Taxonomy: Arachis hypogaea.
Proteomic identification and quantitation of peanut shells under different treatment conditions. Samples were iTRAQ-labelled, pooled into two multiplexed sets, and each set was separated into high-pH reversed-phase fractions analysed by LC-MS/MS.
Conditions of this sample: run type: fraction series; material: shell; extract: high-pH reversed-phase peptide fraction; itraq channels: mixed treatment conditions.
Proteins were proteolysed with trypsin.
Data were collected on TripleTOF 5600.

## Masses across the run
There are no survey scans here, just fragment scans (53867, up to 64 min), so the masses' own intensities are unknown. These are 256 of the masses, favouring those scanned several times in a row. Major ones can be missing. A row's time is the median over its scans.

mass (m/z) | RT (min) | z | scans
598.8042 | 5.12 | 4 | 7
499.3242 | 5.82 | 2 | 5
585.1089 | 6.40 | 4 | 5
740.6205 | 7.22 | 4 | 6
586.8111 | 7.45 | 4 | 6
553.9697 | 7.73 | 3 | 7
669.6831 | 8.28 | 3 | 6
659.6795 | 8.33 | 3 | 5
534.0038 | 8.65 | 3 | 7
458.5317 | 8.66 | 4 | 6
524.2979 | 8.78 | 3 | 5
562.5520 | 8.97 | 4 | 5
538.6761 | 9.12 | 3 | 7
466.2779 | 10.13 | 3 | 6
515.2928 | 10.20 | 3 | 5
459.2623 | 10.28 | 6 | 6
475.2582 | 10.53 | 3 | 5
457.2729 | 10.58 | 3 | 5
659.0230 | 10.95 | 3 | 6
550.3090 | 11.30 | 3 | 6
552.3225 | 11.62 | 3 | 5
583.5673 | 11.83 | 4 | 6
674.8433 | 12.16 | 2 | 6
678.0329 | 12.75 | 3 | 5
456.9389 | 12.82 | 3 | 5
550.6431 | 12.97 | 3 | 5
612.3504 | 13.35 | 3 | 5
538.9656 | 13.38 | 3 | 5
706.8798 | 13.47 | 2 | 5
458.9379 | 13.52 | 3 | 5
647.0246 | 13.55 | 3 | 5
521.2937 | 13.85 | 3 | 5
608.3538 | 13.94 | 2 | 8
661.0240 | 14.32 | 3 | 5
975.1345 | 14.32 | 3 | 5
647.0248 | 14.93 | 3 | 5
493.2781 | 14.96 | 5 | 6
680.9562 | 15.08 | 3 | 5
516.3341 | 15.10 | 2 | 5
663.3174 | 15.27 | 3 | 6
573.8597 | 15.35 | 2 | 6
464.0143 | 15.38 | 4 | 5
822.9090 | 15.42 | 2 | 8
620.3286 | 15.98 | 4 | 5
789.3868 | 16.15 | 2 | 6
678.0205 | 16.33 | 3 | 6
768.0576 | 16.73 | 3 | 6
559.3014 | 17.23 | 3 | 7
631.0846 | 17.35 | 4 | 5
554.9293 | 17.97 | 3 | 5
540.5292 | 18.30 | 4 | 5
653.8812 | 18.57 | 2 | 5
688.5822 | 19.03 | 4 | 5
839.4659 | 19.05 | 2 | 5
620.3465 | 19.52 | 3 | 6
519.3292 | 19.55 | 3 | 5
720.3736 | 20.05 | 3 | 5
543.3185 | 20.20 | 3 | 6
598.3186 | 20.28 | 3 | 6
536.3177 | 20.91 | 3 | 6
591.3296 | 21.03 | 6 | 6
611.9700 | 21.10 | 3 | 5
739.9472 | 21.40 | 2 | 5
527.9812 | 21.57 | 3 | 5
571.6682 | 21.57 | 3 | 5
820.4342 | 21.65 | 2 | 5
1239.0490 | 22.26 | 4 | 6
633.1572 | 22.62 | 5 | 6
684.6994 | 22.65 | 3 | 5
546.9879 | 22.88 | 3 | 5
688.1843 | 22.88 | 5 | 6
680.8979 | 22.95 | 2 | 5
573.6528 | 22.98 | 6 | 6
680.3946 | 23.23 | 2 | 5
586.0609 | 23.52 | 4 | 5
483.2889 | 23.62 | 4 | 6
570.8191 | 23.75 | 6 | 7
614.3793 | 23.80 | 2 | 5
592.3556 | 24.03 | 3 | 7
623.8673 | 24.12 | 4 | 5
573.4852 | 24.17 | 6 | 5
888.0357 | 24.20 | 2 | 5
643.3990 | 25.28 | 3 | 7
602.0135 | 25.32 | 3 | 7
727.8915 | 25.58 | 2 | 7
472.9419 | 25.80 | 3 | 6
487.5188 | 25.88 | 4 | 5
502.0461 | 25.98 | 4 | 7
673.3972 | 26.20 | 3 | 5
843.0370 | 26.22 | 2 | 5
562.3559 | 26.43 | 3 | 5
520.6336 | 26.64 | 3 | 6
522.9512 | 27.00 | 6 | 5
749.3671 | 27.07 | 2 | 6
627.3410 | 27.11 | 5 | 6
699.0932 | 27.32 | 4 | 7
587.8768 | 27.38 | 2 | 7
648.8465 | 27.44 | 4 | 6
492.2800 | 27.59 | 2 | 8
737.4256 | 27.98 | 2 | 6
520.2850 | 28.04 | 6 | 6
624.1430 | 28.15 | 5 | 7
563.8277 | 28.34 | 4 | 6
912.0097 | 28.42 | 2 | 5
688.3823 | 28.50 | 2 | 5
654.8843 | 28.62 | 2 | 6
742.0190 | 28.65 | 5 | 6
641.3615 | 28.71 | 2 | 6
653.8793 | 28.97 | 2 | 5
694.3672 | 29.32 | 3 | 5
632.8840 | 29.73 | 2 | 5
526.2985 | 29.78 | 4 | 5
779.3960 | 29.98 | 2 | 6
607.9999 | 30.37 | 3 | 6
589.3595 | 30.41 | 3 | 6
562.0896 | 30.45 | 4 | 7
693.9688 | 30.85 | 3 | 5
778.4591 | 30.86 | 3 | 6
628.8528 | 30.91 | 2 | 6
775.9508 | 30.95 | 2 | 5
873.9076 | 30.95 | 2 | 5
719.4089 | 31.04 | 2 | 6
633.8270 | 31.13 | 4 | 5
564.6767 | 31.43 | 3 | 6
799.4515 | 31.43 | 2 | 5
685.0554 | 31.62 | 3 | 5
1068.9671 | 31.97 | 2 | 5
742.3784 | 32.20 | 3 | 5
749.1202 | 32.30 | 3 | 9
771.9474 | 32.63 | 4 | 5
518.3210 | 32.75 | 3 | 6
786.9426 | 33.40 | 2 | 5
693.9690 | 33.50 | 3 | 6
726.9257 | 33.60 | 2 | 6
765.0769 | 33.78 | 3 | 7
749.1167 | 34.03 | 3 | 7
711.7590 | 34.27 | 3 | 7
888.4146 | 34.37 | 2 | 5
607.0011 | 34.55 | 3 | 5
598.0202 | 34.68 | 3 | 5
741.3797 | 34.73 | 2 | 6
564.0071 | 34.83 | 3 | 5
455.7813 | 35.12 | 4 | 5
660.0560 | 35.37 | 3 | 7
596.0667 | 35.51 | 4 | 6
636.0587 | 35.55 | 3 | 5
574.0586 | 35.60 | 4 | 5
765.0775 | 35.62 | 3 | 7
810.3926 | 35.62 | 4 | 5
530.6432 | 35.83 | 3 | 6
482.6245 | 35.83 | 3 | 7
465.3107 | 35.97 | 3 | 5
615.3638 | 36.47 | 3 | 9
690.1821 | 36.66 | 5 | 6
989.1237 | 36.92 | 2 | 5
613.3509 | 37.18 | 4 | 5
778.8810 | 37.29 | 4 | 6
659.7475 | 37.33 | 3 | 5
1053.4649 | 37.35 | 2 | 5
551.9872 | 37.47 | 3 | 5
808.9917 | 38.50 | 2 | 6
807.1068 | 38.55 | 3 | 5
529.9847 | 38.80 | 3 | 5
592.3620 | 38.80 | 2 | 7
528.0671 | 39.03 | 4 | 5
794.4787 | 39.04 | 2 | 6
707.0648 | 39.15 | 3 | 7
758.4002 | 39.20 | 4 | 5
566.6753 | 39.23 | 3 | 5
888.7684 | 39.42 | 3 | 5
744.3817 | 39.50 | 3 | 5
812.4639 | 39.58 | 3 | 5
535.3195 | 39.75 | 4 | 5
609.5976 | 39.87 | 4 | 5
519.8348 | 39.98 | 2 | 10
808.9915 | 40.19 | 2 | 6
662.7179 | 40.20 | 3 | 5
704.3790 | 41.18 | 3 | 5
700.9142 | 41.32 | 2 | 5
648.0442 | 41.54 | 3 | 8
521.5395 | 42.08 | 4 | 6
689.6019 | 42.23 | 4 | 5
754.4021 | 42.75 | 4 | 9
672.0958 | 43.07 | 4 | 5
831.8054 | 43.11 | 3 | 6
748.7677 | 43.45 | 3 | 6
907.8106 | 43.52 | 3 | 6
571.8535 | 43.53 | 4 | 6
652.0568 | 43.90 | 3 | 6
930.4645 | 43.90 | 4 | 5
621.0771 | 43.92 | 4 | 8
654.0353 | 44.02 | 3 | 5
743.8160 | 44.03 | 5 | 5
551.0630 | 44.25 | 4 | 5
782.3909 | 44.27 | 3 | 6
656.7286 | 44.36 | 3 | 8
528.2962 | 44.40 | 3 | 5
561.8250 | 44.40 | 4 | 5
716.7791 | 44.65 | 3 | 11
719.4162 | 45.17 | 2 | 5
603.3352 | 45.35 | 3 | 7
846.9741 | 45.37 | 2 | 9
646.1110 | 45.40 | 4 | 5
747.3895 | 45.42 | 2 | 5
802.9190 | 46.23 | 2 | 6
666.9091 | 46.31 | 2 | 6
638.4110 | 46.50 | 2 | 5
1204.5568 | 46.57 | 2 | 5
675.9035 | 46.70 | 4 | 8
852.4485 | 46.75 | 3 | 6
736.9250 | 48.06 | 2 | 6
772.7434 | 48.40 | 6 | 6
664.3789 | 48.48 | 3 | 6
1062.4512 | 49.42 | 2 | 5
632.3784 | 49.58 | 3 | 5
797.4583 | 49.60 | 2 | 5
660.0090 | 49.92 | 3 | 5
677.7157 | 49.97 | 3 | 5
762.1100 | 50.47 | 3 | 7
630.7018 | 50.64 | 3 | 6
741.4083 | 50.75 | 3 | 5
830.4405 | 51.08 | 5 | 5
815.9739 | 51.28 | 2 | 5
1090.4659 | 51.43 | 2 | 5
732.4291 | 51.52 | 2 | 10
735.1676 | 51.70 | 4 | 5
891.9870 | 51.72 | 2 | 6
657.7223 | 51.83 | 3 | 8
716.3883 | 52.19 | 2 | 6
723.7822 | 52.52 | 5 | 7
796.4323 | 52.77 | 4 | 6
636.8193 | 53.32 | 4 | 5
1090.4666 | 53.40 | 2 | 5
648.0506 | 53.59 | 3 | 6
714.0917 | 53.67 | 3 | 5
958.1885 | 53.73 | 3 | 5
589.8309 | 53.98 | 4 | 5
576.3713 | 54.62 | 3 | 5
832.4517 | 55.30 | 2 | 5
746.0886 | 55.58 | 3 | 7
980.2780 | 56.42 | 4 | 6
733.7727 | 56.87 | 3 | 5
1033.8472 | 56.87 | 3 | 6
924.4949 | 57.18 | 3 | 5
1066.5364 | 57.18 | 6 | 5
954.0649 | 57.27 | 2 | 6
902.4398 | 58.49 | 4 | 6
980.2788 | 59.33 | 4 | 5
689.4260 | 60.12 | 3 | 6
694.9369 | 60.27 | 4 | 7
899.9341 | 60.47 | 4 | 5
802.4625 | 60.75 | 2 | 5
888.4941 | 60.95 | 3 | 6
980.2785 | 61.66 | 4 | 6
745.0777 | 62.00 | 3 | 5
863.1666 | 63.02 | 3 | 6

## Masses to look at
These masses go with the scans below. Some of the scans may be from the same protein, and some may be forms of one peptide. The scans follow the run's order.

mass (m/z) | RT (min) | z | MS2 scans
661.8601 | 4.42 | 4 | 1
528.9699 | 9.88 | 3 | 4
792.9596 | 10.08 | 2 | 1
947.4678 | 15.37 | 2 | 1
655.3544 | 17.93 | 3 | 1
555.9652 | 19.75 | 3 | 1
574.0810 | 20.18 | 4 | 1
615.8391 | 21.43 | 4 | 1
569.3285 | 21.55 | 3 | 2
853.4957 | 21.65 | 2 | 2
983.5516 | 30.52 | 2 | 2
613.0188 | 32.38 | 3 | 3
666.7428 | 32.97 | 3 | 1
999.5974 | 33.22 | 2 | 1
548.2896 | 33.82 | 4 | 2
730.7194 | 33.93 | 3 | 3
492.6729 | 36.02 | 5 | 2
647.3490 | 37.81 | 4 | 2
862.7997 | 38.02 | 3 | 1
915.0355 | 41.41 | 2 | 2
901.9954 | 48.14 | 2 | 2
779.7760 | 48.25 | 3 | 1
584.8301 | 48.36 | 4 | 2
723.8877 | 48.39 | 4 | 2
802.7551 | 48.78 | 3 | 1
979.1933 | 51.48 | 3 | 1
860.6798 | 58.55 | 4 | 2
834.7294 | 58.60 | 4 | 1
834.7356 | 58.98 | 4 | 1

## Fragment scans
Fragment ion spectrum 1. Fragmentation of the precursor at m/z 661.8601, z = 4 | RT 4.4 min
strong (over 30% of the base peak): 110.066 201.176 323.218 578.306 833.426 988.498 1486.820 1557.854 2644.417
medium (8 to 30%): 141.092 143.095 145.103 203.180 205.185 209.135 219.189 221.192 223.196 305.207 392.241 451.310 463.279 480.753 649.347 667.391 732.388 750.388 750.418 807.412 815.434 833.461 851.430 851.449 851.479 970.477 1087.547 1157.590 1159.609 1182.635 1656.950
Ions assigned: nothing assigned
Matches: none found

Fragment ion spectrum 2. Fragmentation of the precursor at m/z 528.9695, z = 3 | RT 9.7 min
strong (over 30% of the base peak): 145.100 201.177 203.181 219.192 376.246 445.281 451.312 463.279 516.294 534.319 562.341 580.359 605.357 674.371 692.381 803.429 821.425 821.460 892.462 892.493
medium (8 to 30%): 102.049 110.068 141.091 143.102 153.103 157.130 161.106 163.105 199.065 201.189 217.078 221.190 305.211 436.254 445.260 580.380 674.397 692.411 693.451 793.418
Ions assigned: 451.312 y1 +K[+304.2054] | 580.359 y2 +E | 693.451 y3 +I | 376.246 b1 +[+304.2054]-A | 463.279 b2 +S | 534.319 b3 +A | 605.357 b4 +A | 692.381 b5 +S | 821.425 b6 +E | 892.462 b7 +A | 562.341 y2-H2O | 445.260 b2-H2O | 674.371 b5-H2O | 803.429 b6-H2O | 305.211 tag ion
Matches:
- [+304.2054]-ASAASEAIEK[+304.2054] | 0.99
Source protein: Sulfurtransferase (Ahy_B08g090687, A0A444Y0H7)

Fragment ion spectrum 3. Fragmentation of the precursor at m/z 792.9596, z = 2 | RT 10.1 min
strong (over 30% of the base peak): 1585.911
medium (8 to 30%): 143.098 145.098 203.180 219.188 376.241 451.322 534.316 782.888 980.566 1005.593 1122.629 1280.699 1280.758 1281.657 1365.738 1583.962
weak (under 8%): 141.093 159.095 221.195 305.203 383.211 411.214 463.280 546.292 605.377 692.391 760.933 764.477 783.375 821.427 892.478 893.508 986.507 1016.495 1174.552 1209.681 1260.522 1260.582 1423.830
Same neutral mass as scan 2, in a different charge state and at about the same time. Recurring here: scan 2's b2, b3, b5, b6, b7 and y1.
Ions assigned: 451.322 y1 +K[+304.2054] | 764.477 y4 +AIE | 893.508 y5 +E | 980.566 y6 +S | 1122.629 y8 +AA | 1209.681 y9 +S | 463.280 b2 +[+304.2054]-AS | 534.316 b3 +A | 692.391 b5 +AS | 821.427 b6 +E | 892.478 b7 +A
Matches:
- [+304.2054]-ASAASEAIEK[+304.2054] | 0.99
Source protein: Sulfurtransferase (Ahy_B08g090687, A0A444Y0H7)

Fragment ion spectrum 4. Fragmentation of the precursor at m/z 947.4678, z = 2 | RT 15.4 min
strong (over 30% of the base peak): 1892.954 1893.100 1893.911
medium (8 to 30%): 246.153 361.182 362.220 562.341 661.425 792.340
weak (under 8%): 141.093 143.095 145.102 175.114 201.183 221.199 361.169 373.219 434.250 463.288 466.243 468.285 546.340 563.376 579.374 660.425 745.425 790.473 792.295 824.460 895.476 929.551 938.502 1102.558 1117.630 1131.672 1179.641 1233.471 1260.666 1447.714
Ions assigned: 175.114 y1 +R | 246.153 y2 +A | 361.182 y3 +D | 792.340 y7 | 1233.471 y10 +YYD | 463.288 b2 +[+304.2054]-GT | 562.341 b3 +V | 661.425 b4 +V | 1102.558 b7 +YYD
Matches:
- [+304.2054]-GTVVYYDGQMN[+0.9840]DAR | 0.70
- [+304.2054]-GTVVYYDGQMNDAR picked at isotope +1 | 0.05
Deamidation and a 13C precursor both add about 1 Da.
Source protein: glycerol-3-phosphate dehydrogenase (Ahy_B09g098883, A0A444XT88), if the peptide is right

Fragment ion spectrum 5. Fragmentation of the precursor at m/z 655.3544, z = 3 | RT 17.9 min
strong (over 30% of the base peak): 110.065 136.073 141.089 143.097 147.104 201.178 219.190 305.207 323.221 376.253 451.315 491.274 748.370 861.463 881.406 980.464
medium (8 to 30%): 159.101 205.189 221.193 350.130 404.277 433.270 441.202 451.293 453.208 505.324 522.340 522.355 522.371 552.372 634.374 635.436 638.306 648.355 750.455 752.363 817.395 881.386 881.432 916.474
Ions assigned: 451.315 y1 +K[+304.2054] | 522.355 y2 +A | 635.436 y3 +L | 750.455 y4 +D | 376.253 b1 +[+304.2054]-A | 491.274 b2 +D | 638.306 b3 +M[+15.9949] | 752.363 b4 +N | 881.406 b5 +E | 980.464 b6 +V | 505.324 y2-NH3 | 817.395 b5-CH4SO | 350.130 internal YAD | 136.073 Y immonium
Matches:
- [+304.2054]-ADM[+15.9949]NEVYADLAK[+304.2054] | 0.99
Source protein: Alpha-galactosidase (Ahy_A10g050066, A0A445B8K1)

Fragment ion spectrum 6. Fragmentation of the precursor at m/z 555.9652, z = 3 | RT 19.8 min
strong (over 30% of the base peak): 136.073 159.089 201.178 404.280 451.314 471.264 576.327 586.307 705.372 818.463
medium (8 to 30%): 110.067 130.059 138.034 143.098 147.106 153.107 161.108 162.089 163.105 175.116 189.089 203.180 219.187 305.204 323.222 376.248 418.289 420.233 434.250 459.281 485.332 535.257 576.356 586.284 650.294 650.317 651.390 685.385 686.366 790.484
Ions assigned: 175.116 y1 +R | 535.257 y5 | 650.294 y6 +D | 404.280 b1 +[+304.2054]-V | 576.327 b3 +GD | 705.372 b4 +E | 818.463 b5 +L | 471.264 y5-CH4SO
Matches:
- [+304.2054]-VGDELVVDGGM[+15.9949]VR | 0.99
Source protein: Pyruvate kinase (Ahy_A09g043544, A0A445BII9)

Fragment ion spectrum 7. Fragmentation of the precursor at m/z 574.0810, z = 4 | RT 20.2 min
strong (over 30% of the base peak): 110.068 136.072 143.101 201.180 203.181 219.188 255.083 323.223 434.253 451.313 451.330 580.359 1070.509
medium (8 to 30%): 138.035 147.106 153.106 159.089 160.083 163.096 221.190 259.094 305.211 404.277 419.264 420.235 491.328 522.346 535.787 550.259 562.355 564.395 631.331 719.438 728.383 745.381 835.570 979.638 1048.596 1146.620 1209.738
Ions assigned: 451.313 y1 +K[+304.2054] | 580.359 y2 +E | 434.253 b1 +[+304.2054]-E | 979.638 b3 +K[+304.2054]I | 1209.738 b5 +ET | 562.355 y2-H2O | 305.211 tag ion
Matches:
- [+304.2054]-EK[+304.2054]IETVEEFEK[+304.2054] | 0.99
Source protein: Heat shock 70 kDa protein 17 (Ahy_A04g021571, A0A445DKT8)

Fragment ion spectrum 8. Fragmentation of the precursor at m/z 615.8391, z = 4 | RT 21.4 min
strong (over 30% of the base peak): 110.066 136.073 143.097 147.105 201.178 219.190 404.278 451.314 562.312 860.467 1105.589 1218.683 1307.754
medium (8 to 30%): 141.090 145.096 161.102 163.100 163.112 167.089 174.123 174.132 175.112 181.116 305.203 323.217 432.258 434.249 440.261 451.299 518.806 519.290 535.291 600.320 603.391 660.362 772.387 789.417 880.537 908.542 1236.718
Ions assigned: 432.258 y4 | 660.362 y6 +VE | 789.417 y7 +E | 860.467 y8 +A | 908.542 b5 | 518.806 b6²⁺ +Q | 562.312 b7²⁺ +S | 1236.718 b8 +L | 1307.754 b9 +A | 772.387 y7-NH3 | 1105.589 b7-H2O | 1218.683 b8-H2O | 880.537 a5 | 136.073 Y immonium
Matches:
- [+304.2054]-RGYNIQSLAVGHAEVEGLSR | 0.90
Source protein: ACT domain-containing protein (Ahy_A03g010705, A0A445DN93)

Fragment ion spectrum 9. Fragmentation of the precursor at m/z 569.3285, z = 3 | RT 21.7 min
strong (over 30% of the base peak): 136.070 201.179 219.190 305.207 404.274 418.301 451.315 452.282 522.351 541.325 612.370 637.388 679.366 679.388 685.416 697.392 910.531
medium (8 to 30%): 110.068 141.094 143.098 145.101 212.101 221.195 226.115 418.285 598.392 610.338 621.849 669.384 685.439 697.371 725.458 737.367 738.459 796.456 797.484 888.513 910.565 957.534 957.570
Ions assigned: 451.315 y1 +K[+304.2054] | 598.392 y2 +F | 685.416 y3 +S | 910.531 y5 +PQ | 452.282 b1 +[+304.2054]-F | 697.392 b4 +TGS | 796.456 b5 +V | 679.366 b4-H2O | 669.384 a4
Matches:
- [+304.2054]-FTGSVPQSFK[+304.2054] | 0.99
Source protein: Uncharacterized protein (Ahy_A05g021729, A0A445CY69)

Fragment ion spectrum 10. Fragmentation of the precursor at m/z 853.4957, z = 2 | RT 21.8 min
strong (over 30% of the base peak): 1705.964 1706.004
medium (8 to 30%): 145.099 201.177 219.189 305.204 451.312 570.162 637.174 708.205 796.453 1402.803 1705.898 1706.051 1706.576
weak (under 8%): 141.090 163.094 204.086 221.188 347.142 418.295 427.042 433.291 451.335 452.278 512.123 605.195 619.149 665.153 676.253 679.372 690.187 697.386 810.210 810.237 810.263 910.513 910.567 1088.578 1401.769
Same neutral mass as scan 9, at another charge and at about the same time. Recurring here: that scan's b1, b4, b5, y1 and y5.
Ions assigned: 451.312 y1 +K[+304.2054] | 910.513 y5 | 452.278 b1 +[+304.2054]-F | 697.386 b4 +TGS | 796.453 b5 +V | 679.372 b4-H2O | 1705.964 precursor
Matches:
- [+304.2054]-FTGSVPQSFK[+304.2054] | 0.90
Source protein: Uncharacterized protein (Ahy_A05g021729, A0A445CY69)

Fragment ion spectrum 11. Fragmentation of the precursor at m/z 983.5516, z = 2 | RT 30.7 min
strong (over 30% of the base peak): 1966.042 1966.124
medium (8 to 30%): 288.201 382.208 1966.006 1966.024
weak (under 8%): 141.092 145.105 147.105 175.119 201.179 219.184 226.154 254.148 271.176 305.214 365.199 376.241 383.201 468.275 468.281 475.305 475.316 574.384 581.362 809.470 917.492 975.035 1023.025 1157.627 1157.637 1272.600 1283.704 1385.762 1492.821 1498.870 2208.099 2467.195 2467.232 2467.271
Ions assigned: 175.119 y1 +R | 468.275 b1 +[+304.2054]-Y | 581.362 b2 +I | 809.470 b4 +LD | 975.035 precursor-NH3²⁺ | 305.214 tag ion
Matches:
- [+304.2054]-YILDQPAVGGSMVGVR | 0.80
- [+304.2054]-YRASILTEM[+15.9949]HRIR | 0.15
The fragments do not clearly separate these candidates.
Source protein: NADP-dependent oxidoreductase domain-containing protein (Ahy_A02g006687, A0A445EAM9), if the peptide is right

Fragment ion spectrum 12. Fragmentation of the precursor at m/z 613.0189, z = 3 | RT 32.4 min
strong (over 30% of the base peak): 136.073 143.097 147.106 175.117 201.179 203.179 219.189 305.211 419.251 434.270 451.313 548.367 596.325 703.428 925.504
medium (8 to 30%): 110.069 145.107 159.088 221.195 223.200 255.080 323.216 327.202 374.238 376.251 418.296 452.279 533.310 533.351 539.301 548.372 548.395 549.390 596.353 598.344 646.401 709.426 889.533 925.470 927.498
Ions assigned: nothing assigned
Matches: none found

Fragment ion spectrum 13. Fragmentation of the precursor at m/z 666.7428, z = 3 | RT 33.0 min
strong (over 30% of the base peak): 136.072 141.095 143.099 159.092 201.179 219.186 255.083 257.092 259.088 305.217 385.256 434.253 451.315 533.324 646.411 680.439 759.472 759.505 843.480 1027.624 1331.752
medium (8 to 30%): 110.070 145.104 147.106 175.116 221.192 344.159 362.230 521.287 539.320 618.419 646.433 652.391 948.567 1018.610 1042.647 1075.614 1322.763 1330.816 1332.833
Ions assigned: 451.315 y1 +K[+304.2054] | 843.480 y4 +YTQ | 434.253 b1 +[+304.2054]-E | 533.324 b2 +V | 646.411 b3 +I | 759.505 b4 +L | 1042.647 b7 +PSV | 618.419 a3
Matches:
- [+304.2054]-EVILPSVIYTQK[+304.2054] | 0.99
Source protein: W2 domain-containing protein (Ahy_A09g043915, A0A445BJG7)

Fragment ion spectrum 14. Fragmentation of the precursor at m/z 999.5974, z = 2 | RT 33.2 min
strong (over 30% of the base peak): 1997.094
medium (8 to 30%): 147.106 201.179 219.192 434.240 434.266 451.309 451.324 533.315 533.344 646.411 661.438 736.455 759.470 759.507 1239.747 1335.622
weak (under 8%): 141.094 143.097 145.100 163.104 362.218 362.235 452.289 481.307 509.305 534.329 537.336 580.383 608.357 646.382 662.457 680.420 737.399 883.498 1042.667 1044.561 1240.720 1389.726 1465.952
Same neutral mass as scan 13, in a different charge state and at about the same time. Shared peaks include that scan's b2, b3, b4, b7 and y1.
Ions assigned: 451.324 y1 +K[+304.2054] | 680.420 y3 +TQ | 1239.747 y8 | 434.266 b1 +[+304.2054]-E | 533.315 b2 +V | 646.411 b3 +I | 759.507 b4 +L | 1042.667 b7 +PSV
Matches:
- [+304.2054]-EVILPSVIYTQK[+304.2054] | 0.90
Source protein: W2 domain-containing protein (Ahy_A09g043915, A0A445BJG7)

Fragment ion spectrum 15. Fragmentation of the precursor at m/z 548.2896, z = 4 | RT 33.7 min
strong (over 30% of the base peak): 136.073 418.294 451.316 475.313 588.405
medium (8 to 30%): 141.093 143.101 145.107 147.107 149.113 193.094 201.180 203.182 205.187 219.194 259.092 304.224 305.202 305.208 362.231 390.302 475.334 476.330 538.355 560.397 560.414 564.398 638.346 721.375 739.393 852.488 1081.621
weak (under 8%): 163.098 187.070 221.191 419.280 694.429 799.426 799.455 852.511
Ions assigned: 451.316 y1 +K[+304.2054] | 538.355 y2 +S | 799.426 y4 +TC[+57.0215] | 418.294 b1 +[+304.2054]-L | 475.313 b2 +G | 588.405 b3 +I | 390.302 a1 | 560.414 a3 | 187.070 internal DA | 136.073 Y immonium
Matches:
- [+304.2054]-LGIYSDAGYFTC[+57.0215]SK[+304.2054] | 0.90
Source protein: Alpha-galactosidase (Ahy_A10g050066, A0A445B8K1)

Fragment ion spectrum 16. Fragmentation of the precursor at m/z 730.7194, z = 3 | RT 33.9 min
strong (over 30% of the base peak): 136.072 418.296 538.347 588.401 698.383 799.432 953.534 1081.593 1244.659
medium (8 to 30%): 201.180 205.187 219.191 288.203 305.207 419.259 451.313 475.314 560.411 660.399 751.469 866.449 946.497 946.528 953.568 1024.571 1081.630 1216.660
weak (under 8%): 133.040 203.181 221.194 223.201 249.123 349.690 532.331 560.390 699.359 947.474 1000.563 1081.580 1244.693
The same neutral mass as scan 15, at another charge and at about the same time. The peaks in common include that scan's b1, b2, b3, y1, y2 and y4.
Ions assigned: 451.313 y1 +K[+304.2054] | 538.347 y2 +S | 698.383 y3 +C[+57.0215] | 349.690 y3²⁺ | 799.432 y4 +T | 946.497 y5 +F | 418.296 b1 +[+304.2054]-L | 475.314 b2 +G | 588.401 b3 +I | 751.469 b4 +Y | 953.534 b6 +SD | 1024.571 b7 +A | 1081.580 b8 +G | 1244.659 b9 +Y | 560.411 a3 | 249.123 internal FT
Matches:
- [+304.2054]-LGIYSDAGYFTC[+57.0215]SK[+304.2054] | 0.99
Source protein: Alpha-galactosidase (Ahy_A10g050066, A0A445B8K1)

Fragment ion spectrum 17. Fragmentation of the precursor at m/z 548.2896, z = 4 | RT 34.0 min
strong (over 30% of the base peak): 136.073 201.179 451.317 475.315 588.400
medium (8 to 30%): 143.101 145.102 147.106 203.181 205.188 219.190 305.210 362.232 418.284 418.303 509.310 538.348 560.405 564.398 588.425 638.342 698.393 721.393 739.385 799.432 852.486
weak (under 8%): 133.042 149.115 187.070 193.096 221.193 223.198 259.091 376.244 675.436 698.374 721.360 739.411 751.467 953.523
Same precursor as scan 15 and at about the same time. Shared peaks include that scan's b1, b2, b3, y1, y2 and y4.
Ions assigned: 451.317 y1 +K[+304.2054] | 538.348 y2 +S | 698.374 y3 +C[+57.0215] | 799.432 y4 +T | 418.303 b1 +[+304.2054]-L | 475.315 b2 +G | 588.400 b3 +I | 751.467 b4 +Y | 953.523 b6 +SD | 560.405 a3 | 187.070 internal DA | 133.042 C(cam) immonium | 136.073 Y immonium | 305.210 tag ion
Matches:
- [+304.2054]-LGIYSDAGYFTC[+57.0215]SK[+304.2054] | 0.99
Source protein: Alpha-galactosidase (Ahy_A10g050066, A0A445B8K1)

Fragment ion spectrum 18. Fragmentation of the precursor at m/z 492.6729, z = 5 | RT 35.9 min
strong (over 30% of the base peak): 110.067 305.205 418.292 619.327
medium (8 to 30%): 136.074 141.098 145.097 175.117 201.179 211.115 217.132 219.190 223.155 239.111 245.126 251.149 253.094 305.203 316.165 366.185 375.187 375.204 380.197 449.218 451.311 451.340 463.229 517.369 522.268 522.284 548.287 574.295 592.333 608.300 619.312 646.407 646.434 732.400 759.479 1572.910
Ions assigned: 175.117 y1 +R | 375.204 y3 +AE | 522.268 y4 +F | 619.327 y5 +P | 732.400 y6 +L | 418.292 b1 +[+304.2054]-L | 517.369 b2 +V | 646.407 b3 +E | 759.479 b4 +L | 316.165 internal PFA
Matches:
- [+304.2054]-LVELHEVHDLTHLPFAER | 0.99
Source protein: ACT domain-containing protein (Ahy_A03g010705, A0A445DN93)

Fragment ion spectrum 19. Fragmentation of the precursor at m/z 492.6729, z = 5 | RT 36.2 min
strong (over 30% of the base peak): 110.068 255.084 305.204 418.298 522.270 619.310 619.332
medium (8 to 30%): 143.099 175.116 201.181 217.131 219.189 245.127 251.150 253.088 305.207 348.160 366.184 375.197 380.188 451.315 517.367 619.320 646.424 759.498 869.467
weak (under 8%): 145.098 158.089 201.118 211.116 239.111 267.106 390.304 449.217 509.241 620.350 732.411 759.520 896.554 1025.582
The same precursor as scan 18 and at about the same time. The peaks in common include scan 18's b1, b2, y1, y3, y4, y5 and y6.
Ions assigned: 175.116 y1 +R | 375.197 y3 +AE | 522.270 y4 +F | 619.320 y5 +P | 732.411 y6 +L | 869.467 y7 +H | 418.298 b1 +[+304.2054]-L | 517.367 b2 +V | 759.498 b4 +EL | 896.554 b5 +H | 1025.582 b6 +E | 390.304 a1 | 245.127 internal PF | 251.150 internal LH | 110.068 H immonium
Matches:
- [+304.2054]-LVELHEVHDLTHLPFAER | 0.99
Source protein: ACT domain-containing protein (Ahy_A03g010705, A0A445DN93)

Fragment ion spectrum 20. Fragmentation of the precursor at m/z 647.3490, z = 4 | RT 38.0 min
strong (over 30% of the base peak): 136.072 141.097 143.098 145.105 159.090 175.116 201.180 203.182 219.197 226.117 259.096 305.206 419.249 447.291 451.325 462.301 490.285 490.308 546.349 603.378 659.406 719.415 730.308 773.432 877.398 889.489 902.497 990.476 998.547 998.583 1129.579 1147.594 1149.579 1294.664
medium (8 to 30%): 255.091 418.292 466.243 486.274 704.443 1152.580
Ions assigned: 175.116 y1 +R | 419.249 b1 +[+304.2054]-N | 490.285 b2 +A | 603.378 b3 +I | 889.489 b6 +TAN | 462.301 a2 | 159.090 W immonium | 305.206 tag ion
Matches:
- [+304.2054]-NAITANWDDIGIPQNSVVQAR | 0.90
Source protein: Alpha-galactosidase (Ahy_A10g050066, A0A445B8K1)

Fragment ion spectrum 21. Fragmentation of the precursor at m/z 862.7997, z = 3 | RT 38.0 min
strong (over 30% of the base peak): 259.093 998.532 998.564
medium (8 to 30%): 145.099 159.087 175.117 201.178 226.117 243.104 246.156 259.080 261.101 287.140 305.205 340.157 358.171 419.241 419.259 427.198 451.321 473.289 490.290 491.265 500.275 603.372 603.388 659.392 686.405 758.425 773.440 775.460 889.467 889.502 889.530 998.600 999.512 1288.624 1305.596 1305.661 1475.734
The same neutral mass as scan 20, in a different charge state and at about the same time. Shared peaks include that scan's b1, b2, b3, b6 and y1.
Ions assigned: 175.117 y1 +R | 246.156 y2 +A | 473.289 y4 +VQ | 659.392 y6 +SV | 773.440 y7 +N | 998.532 y9 +PQ | 419.259 b1 +[+304.2054]-N | 490.290 b2 +A | 603.372 b3 +I | 775.460 b5 +TA | 889.502 b6 +N | 1305.661 b9 +WDD | 1475.734 b11 +IG | 491.265 y9-NH3²⁺ | 686.405 b4-H2O | 758.425 b5-NH3 | 1288.624 b9-NH3 | 226.117 internal PQ
Matches:
- [+304.2054]-NAITANWDDIGIPQNSVVQAR | 0.99
Source protein: Alpha-galactosidase (Ahy_A10g050066, A0A445B8K1)

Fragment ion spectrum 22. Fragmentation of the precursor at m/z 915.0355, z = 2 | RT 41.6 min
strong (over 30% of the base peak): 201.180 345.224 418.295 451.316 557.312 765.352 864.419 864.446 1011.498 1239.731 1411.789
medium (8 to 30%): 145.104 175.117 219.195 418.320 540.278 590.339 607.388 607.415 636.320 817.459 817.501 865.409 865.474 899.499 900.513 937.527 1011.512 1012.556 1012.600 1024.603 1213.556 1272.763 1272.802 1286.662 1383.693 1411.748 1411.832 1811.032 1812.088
Ions assigned: 175.117 y1 +R | 345.224 y3 +GI | 557.312 y5 +PD | 899.499 y9 | 1411.748 y14 | 418.295 b1 +[+304.2054]-L | 590.339 b3 +GD | 817.459 b5 +NL | 1272.763 b10 | 540.278 y5-NH3
Matches:
- [+304.2054]-LGDNLLTGAIPDGIR | 0.99
Source protein: Uncharacterized protein (Ahy_A05g021729, A0A445CY69)
Probably mixed in: [+304.2054]-SEDEVFSDAVADFSDSQGVK[+304.2054], 3+, precursor 914.13. Ions: 451.316 y1 | 765.352 b4 | 864.419 b5 | 937.527 y6 | 1213.556 b8

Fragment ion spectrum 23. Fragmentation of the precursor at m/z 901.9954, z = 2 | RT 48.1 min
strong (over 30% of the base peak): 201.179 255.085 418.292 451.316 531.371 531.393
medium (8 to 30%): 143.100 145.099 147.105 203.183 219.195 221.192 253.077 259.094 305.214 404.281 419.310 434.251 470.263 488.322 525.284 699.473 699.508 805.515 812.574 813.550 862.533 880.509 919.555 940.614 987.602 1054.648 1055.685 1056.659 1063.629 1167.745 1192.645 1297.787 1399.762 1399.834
Ions assigned: nothing assigned
Matches: none found
Several fragments fit a peptide of similar m/z: [+304.2054]-LIPAIQNIEIVEGSGGPGTVK[+304.2054], 3+, precursor 900.87. Ions: 451.316 y1 | 699.473 b4 | 862.533 y6 | 919.555 y7 | 940.614 b6 | 1167.745 b8 | 1192.645 y10

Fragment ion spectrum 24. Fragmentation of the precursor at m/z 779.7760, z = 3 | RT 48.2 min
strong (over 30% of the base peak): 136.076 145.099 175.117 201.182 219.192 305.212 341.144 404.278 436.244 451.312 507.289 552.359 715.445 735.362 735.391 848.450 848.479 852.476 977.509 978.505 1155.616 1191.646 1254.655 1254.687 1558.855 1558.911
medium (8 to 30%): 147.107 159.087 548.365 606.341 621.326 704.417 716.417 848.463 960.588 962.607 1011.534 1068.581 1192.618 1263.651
Ions assigned: 451.312 y1 +K[+304.2054] | 552.359 y2 +T | 436.244 b1 +[+304.2054]-M | 507.289 b2 +A | 621.326 b3 +N | 735.362 b4 +N | 848.463 b5 +L | 977.509 b6 +E | 136.076 Y immonium | 978.505 b6 iso1
Matches:
- [+304.2054]-MANNLEVDALFVYTK[+304.2054] picked at isotope +1 | 0.99
Source protein: Pyruvate kinase (Ahy_A09g043544, A0A445BII9)

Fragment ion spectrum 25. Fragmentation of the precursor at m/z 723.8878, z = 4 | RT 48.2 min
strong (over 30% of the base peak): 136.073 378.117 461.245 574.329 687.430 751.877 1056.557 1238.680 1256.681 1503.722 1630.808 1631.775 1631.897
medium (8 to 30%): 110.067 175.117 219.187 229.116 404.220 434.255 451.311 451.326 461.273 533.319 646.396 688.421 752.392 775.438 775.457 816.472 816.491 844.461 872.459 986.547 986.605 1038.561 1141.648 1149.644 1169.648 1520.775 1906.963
Ions assigned: 175.117 y1 +R | 404.220 y4 +GAT | 461.245 y5 +G | 574.329 y6 +I | 816.472 y8 +EL | 986.547 y10 +AV | 1149.644 y11 +Y | 434.255 b1 +[+304.2054]-E | 533.319 b2 +V | 646.396 b3 +I | 775.457 b4 +E | 1056.557 b7 +HSG | 1169.648 b8 +L | 1256.681 b9 +S | 751.877 b11²⁺ +MD | 1630.808 b12 +Q | 872.459 b13²⁺ +I | 1906.963 b14 +Y | 1038.561 b7-H2O | 1238.680 b9-H2O | 1141.648 a8 | 136.073 Y immonium
Matches:
- [+304.2054]-EVIEHSGLSMDQIYAVELIGGATR | 0.99
Source protein: Heat shock 70 kDa protein 17 (Ahy_A04g021571, A0A445DKT8)

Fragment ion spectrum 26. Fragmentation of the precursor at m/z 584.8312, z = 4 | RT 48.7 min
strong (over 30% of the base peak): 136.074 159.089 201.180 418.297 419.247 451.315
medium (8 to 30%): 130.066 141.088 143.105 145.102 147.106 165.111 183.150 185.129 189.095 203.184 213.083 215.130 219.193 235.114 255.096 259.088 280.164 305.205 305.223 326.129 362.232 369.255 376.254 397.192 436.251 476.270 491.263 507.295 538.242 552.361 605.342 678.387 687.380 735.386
Ions assigned: 451.315 y1 +K[+304.2054] | 552.361 y2 +T | 436.251 b1 +[+304.2054]-M | 507.295 b2 +A | 735.386 b4 +NN | 136.074 Y immonium
Matches:
- [+304.2054]-MANNLEVDALFVYTK[+304.2054] | 0.90
Source protein: Pyruvate kinase (Ahy_A09g043544, A0A445BII9)

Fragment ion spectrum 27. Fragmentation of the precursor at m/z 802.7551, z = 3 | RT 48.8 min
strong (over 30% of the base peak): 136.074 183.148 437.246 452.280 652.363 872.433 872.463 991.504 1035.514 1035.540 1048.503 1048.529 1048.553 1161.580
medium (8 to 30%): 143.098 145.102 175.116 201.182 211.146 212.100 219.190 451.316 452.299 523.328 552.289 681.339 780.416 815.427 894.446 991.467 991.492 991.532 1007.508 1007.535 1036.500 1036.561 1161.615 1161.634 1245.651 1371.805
Ions assigned: 175.116 y1 +R | 437.246 y3 +YV | 894.446 y7 | 991.492 y8 +P | 1048.503 y9 +G | 1161.580 y10 +I | 452.280 b1 +[+304.2054]-F | 523.328 b2 +A | 652.363 b3 +E | 815.427 b4 +Y | 872.433 b5 +G | 1035.514 b6 +Y | 1245.651 b8 +PI | 183.148 internal PI-CO | 211.146 internal PI | 136.074 Y immonium
Matches:
- [+304.2054]-FAEYGYPIIGPNVEDYVR | 0.99
Source protein: UspA domain-containing protein (Ahy_A02g005847, A0A445E8H8)

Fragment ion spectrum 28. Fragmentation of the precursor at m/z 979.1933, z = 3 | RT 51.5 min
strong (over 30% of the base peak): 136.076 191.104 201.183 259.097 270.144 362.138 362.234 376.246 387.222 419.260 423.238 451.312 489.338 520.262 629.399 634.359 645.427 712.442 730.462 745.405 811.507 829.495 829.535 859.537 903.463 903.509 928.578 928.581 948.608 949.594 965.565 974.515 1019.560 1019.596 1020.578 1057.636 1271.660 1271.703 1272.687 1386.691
Ions assigned: 745.405 y7 | 903.463 y9 +SA | 974.515 y10 +A | 1271.660 y13 +PSL | 1386.691 y14 +D | 362.234 b1 +[+304.2054]-G | 419.260 b2 +G | 629.399 b4 +PL | 829.495 b6 +TV | 928.578 b7 +V | 1057.636 b8 +E | 712.442 b5-H2O | 811.507 b6-H2O | 136.076 Y immonium
Matches:
- [+304.2054]-GGPLTVVEYSELDPSLASAVNQATGR | 0.90
Source protein: UDP-N-acetylglucosamine diphosphorylase (Ahy_A03g010383, A0A445DM35)

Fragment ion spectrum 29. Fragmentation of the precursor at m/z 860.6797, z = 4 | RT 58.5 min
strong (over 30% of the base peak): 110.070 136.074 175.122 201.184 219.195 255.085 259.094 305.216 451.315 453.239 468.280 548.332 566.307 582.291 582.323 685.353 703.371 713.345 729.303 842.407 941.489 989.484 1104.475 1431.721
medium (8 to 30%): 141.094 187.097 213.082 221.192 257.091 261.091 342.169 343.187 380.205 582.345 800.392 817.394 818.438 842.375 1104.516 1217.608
Ions assigned: 175.122 y1 +R | 453.239 y3 +FM | 566.307 y4 +L | 703.371 y5 +H | 989.484 y8 +GDN | 1104.475 y9 +D | 468.280 b1 +[+304.2054]-Y | 582.323 b2 +N | 842.407 b4 +ME | 941.489 b5 +V | 800.392 y6-NH3 | 1217.608 b18-NH3²⁺ | 685.353 a3 | 261.091 internal ME | 110.070 H immonium | 136.074 Y immonium | 305.216 tag ion
Matches:
- [+304.2054]-YNMEVPDSYEHLLLDVIDGDNHLFMR | 0.90
Source protein: Glucose-6-phosphate 1-dehydrogenase (Ahy_A06g027291, A0A445CN56)

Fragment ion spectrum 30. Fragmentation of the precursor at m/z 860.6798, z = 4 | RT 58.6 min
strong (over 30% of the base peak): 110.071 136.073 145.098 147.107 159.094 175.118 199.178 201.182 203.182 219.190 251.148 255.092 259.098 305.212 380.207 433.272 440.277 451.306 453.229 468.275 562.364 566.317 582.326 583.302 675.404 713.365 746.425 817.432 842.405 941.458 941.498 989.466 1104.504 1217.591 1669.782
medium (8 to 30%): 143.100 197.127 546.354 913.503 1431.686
Same precursor as scan 29 and at about the same time. The peaks in common include that scan's b1, b2, b4, y1, y3, y4 and y8.
Ions assigned: 175.118 y1 +R | 453.229 y3 +FM | 566.317 y4 +L | 817.432 y6 +NH | 989.466 y8 +GD | 1104.504 y9 +D | 1217.591 y10 +I | 1431.686 y12 +DV | 468.275 b1 +[+304.2054]-Y | 582.326 b2 +N | 713.365 b3 +M | 842.405 b4 +E | 941.458 b5 +V | 1669.782 b11 | 440.277 a1 | 110.071 H immonium | 136.073 Y immonium
Matches:
- [+304.2054]-YNMEVPDSYEHLLLDVIDGDNHLFMR | 0.90
Source protein: Glucose-6-phosphate 1-dehydrogenase (Ahy_A06g027291, A0A445CN56)

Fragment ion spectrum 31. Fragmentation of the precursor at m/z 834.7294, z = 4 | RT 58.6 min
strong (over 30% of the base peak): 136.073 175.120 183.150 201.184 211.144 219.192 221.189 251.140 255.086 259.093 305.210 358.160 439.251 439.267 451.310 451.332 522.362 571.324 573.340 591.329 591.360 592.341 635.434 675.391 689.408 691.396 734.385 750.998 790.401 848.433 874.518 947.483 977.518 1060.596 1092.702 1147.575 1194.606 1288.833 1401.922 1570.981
Ions assigned: 175.120 y1 +R | 571.324 y5 | 734.385 y6 +Y | 1194.606 y10 | 1092.702 b4 | 1288.833 b6 +PV | 1401.922 b7 +I | 750.998 b8²⁺ +V | 136.073 Y immonium
Matches:
- [+304.2054]-QLNK[+304.2054]PVIVASQLLESMIEYPTPTR | 0.90
Source protein: a variant or close relative of Pyruvate kinase (Ahy_A09g043544, A0A445BII9)

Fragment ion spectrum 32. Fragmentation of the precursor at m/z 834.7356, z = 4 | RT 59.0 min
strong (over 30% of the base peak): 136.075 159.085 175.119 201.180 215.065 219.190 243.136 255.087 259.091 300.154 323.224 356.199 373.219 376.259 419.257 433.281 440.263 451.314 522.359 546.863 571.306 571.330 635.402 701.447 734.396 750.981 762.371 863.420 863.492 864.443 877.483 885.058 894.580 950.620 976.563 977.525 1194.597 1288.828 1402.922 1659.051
The same precursor as scan 31 and at about the same time. Recurring here: that scan's b6, b8²⁺, y1, y5, y6 and y10.
Ions assigned: 175.119 y1 +R | 373.219 y3 +PT | 571.330 y5 +PT | 734.396 y6 +Y | 863.420 y7 +E | 1194.597 y10 +SMI | 433.281 b1 +[+304.2054]-Q | 546.863 b4²⁺ +LNK[+304.2054] | 1288.828 b6 +PV | 701.447 b7²⁺ +I | 750.981 b8²⁺ +V | 1659.051 b10 +AS | 950.620 b12²⁺ +QL | 356.199 y3-NH3 | 885.058 b11-H2O²⁺ | 136.075 Y immonium
Matches:
- [+304.2054]-QLNK[+304.2054]PVIVASQLLESMIEYPTPTR | 0.90
Source protein: a variant or close relative of Pyruvate kinase (Ahy_A09g043544, A0A445BII9)

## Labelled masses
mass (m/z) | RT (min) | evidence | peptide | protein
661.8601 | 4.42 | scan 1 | unknown | -
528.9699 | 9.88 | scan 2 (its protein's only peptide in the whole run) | [+304.2054]-ASAASEAIEK[+304.2054] | Sulfurtransferase (A0A444Y0H7) (rests on one peptide)
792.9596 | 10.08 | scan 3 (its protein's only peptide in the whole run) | [+304.2054]-ASAASEAIEK[+304.2054] | Sulfurtransferase (A0A444Y0H7) (rests on one peptide)
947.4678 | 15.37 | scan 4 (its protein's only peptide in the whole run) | [+304.2054]-GTVVYYDGQMN[+0.9840]DAR (uncertain) | glycerol-3-phosphate dehydrogenase (A0A444XT88), if the peptide is right (rests on one peptide)
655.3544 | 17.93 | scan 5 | [+304.2054]-ADM[+15.9949]NEVYADLAK[+304.2054] | Alpha-galactosidase (A0A445B8K1)
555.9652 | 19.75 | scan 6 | [+304.2054]-VGDELVVDGGM[+15.9949]VR | Pyruvate kinase (A0A445BII9)
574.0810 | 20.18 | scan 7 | [+304.2054]-EK[+304.2054]IETVEEFEK[+304.2054] | Heat shock 70 kDa protein 17 (A0A445DKT8)
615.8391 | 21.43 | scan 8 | [+304.2054]-RGYNIQSLAVGHAEVEGLSR | ACT domain-containing protein (A0A445DN93)
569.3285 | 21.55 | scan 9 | [+304.2054]-FTGSVPQSFK[+304.2054] | Uncharacterized protein (A0A445CY69)
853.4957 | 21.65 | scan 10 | [+304.2054]-FTGSVPQSFK[+304.2054] | Uncharacterized protein (A0A445CY69)
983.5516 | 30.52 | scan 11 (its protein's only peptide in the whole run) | [+304.2054]-YILDQPAVGGSMVGVR (uncertain) | NADP-dependent oxidoreductase domain-containing protein (A0A445EAM9), if the peptide is right (rests on one peptide)
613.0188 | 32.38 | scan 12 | unknown | -
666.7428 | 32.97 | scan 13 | [+304.2054]-EVILPSVIYTQK[+304.2054] | W2 domain-containing protein (A0A445BJG7)
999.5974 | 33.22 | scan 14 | [+304.2054]-EVILPSVIYTQK[+304.2054] | W2 domain-containing protein (A0A445BJG7)
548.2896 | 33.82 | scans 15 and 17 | [+304.2054]-LGIYSDAGYFTC[+57.0215]SK[+304.2054] | Alpha-galactosidase (A0A445B8K1)
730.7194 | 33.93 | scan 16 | [+304.2054]-LGIYSDAGYFTC[+57.0215]SK[+304.2054] | Alpha-galactosidase (A0A445B8K1)
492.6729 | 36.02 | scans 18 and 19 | [+304.2054]-LVELHEVHDLTHLPFAER | ACT domain-containing protein (A0A445DN93)
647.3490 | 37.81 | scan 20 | [+304.2054]-NAITANWDDIGIPQNSVVQAR | Alpha-galactosidase (A0A445B8K1)
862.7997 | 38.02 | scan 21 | [+304.2054]-NAITANWDDIGIPQNSVVQAR | Alpha-galactosidase (A0A445B8K1)
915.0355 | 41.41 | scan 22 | [+304.2054]-LGDNLLTGAIPDGIR | Uncharacterized protein (A0A445CY69)
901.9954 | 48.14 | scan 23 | unknown | -
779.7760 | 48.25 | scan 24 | [+304.2054]-MANNLEVDALFVYTK[+304.2054] picked at isotope +1 | Pyruvate kinase (A0A445BII9)
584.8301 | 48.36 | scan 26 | [+304.2054]-MANNLEVDALFVYTK[+304.2054] | Pyruvate kinase (A0A445BII9)
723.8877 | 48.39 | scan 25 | [+304.2054]-EVIEHSGLSMDQIYAVELIGGATR | Heat shock 70 kDa protein 17 (A0A445DKT8)
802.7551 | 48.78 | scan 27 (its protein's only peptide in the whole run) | [+304.2054]-FAEYGYPIIGPNVEDYVR | UspA domain-containing protein (A0A445E8H8) (rests on one peptide)
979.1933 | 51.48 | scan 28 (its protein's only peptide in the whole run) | [+304.2054]-GGPLTVVEYSELDPSLASAVNQATGR | UDP-N-acetylglucosamine diphosphorylase (A0A445DM35) (rests on one peptide)
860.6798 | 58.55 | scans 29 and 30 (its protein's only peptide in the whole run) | [+304.2054]-YNMEVPDSYEHLLLDVIDGDNHLFMR | Glucose-6-phosphate 1-dehydrogenase (A0A445CN56) (rests on one peptide)
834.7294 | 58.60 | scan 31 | [+304.2054]-QLNK[+304.2054]PVIVASQLLESMIEYPTPTR | a variant or close relative of Pyruvate kinase (A0A445BII9)
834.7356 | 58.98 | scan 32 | [+304.2054]-QLNK[+304.2054]PVIVASQLLESMIEYPTPTR | a variant or close relative of Pyruvate kinase (A0A445BII9)

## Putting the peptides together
- Scans 5, 15, 16, 17, 20 and 21: 3 peptides of Alpha-galactosidase (Ahy_A10g050066, A0A445B8K1). These scans cover residues 133-146, 240-251 and 354-374 of its 408 residues.
- Scans 6, 24, 26, 31 and 32: 3 peptides of Pyruvate kinase (Ahy_A09g043544, A0A445BII9) or of its close relatives.
- Scans 7 and 25: 2 peptides of Heat shock 70 kDa protein 17 (Ahy_A04g021571, A0A445DKT8). These scans cover residues 360-383 and 678-688 of its 901 residues.
- Scans 8, 18 and 19: 2 peptides of ACT domain-containing protein (Ahy_A03g010705, A0A445DN93). These scans cover residues 356-375 and 397-414 of its 502 residues.
- Scans 9, 10 and 22: 2 peptides of Uncharacterized protein (Ahy_A05g021729, A0A445CY69). These scans cover residues 185-199 and 287-296 of its 971 residues.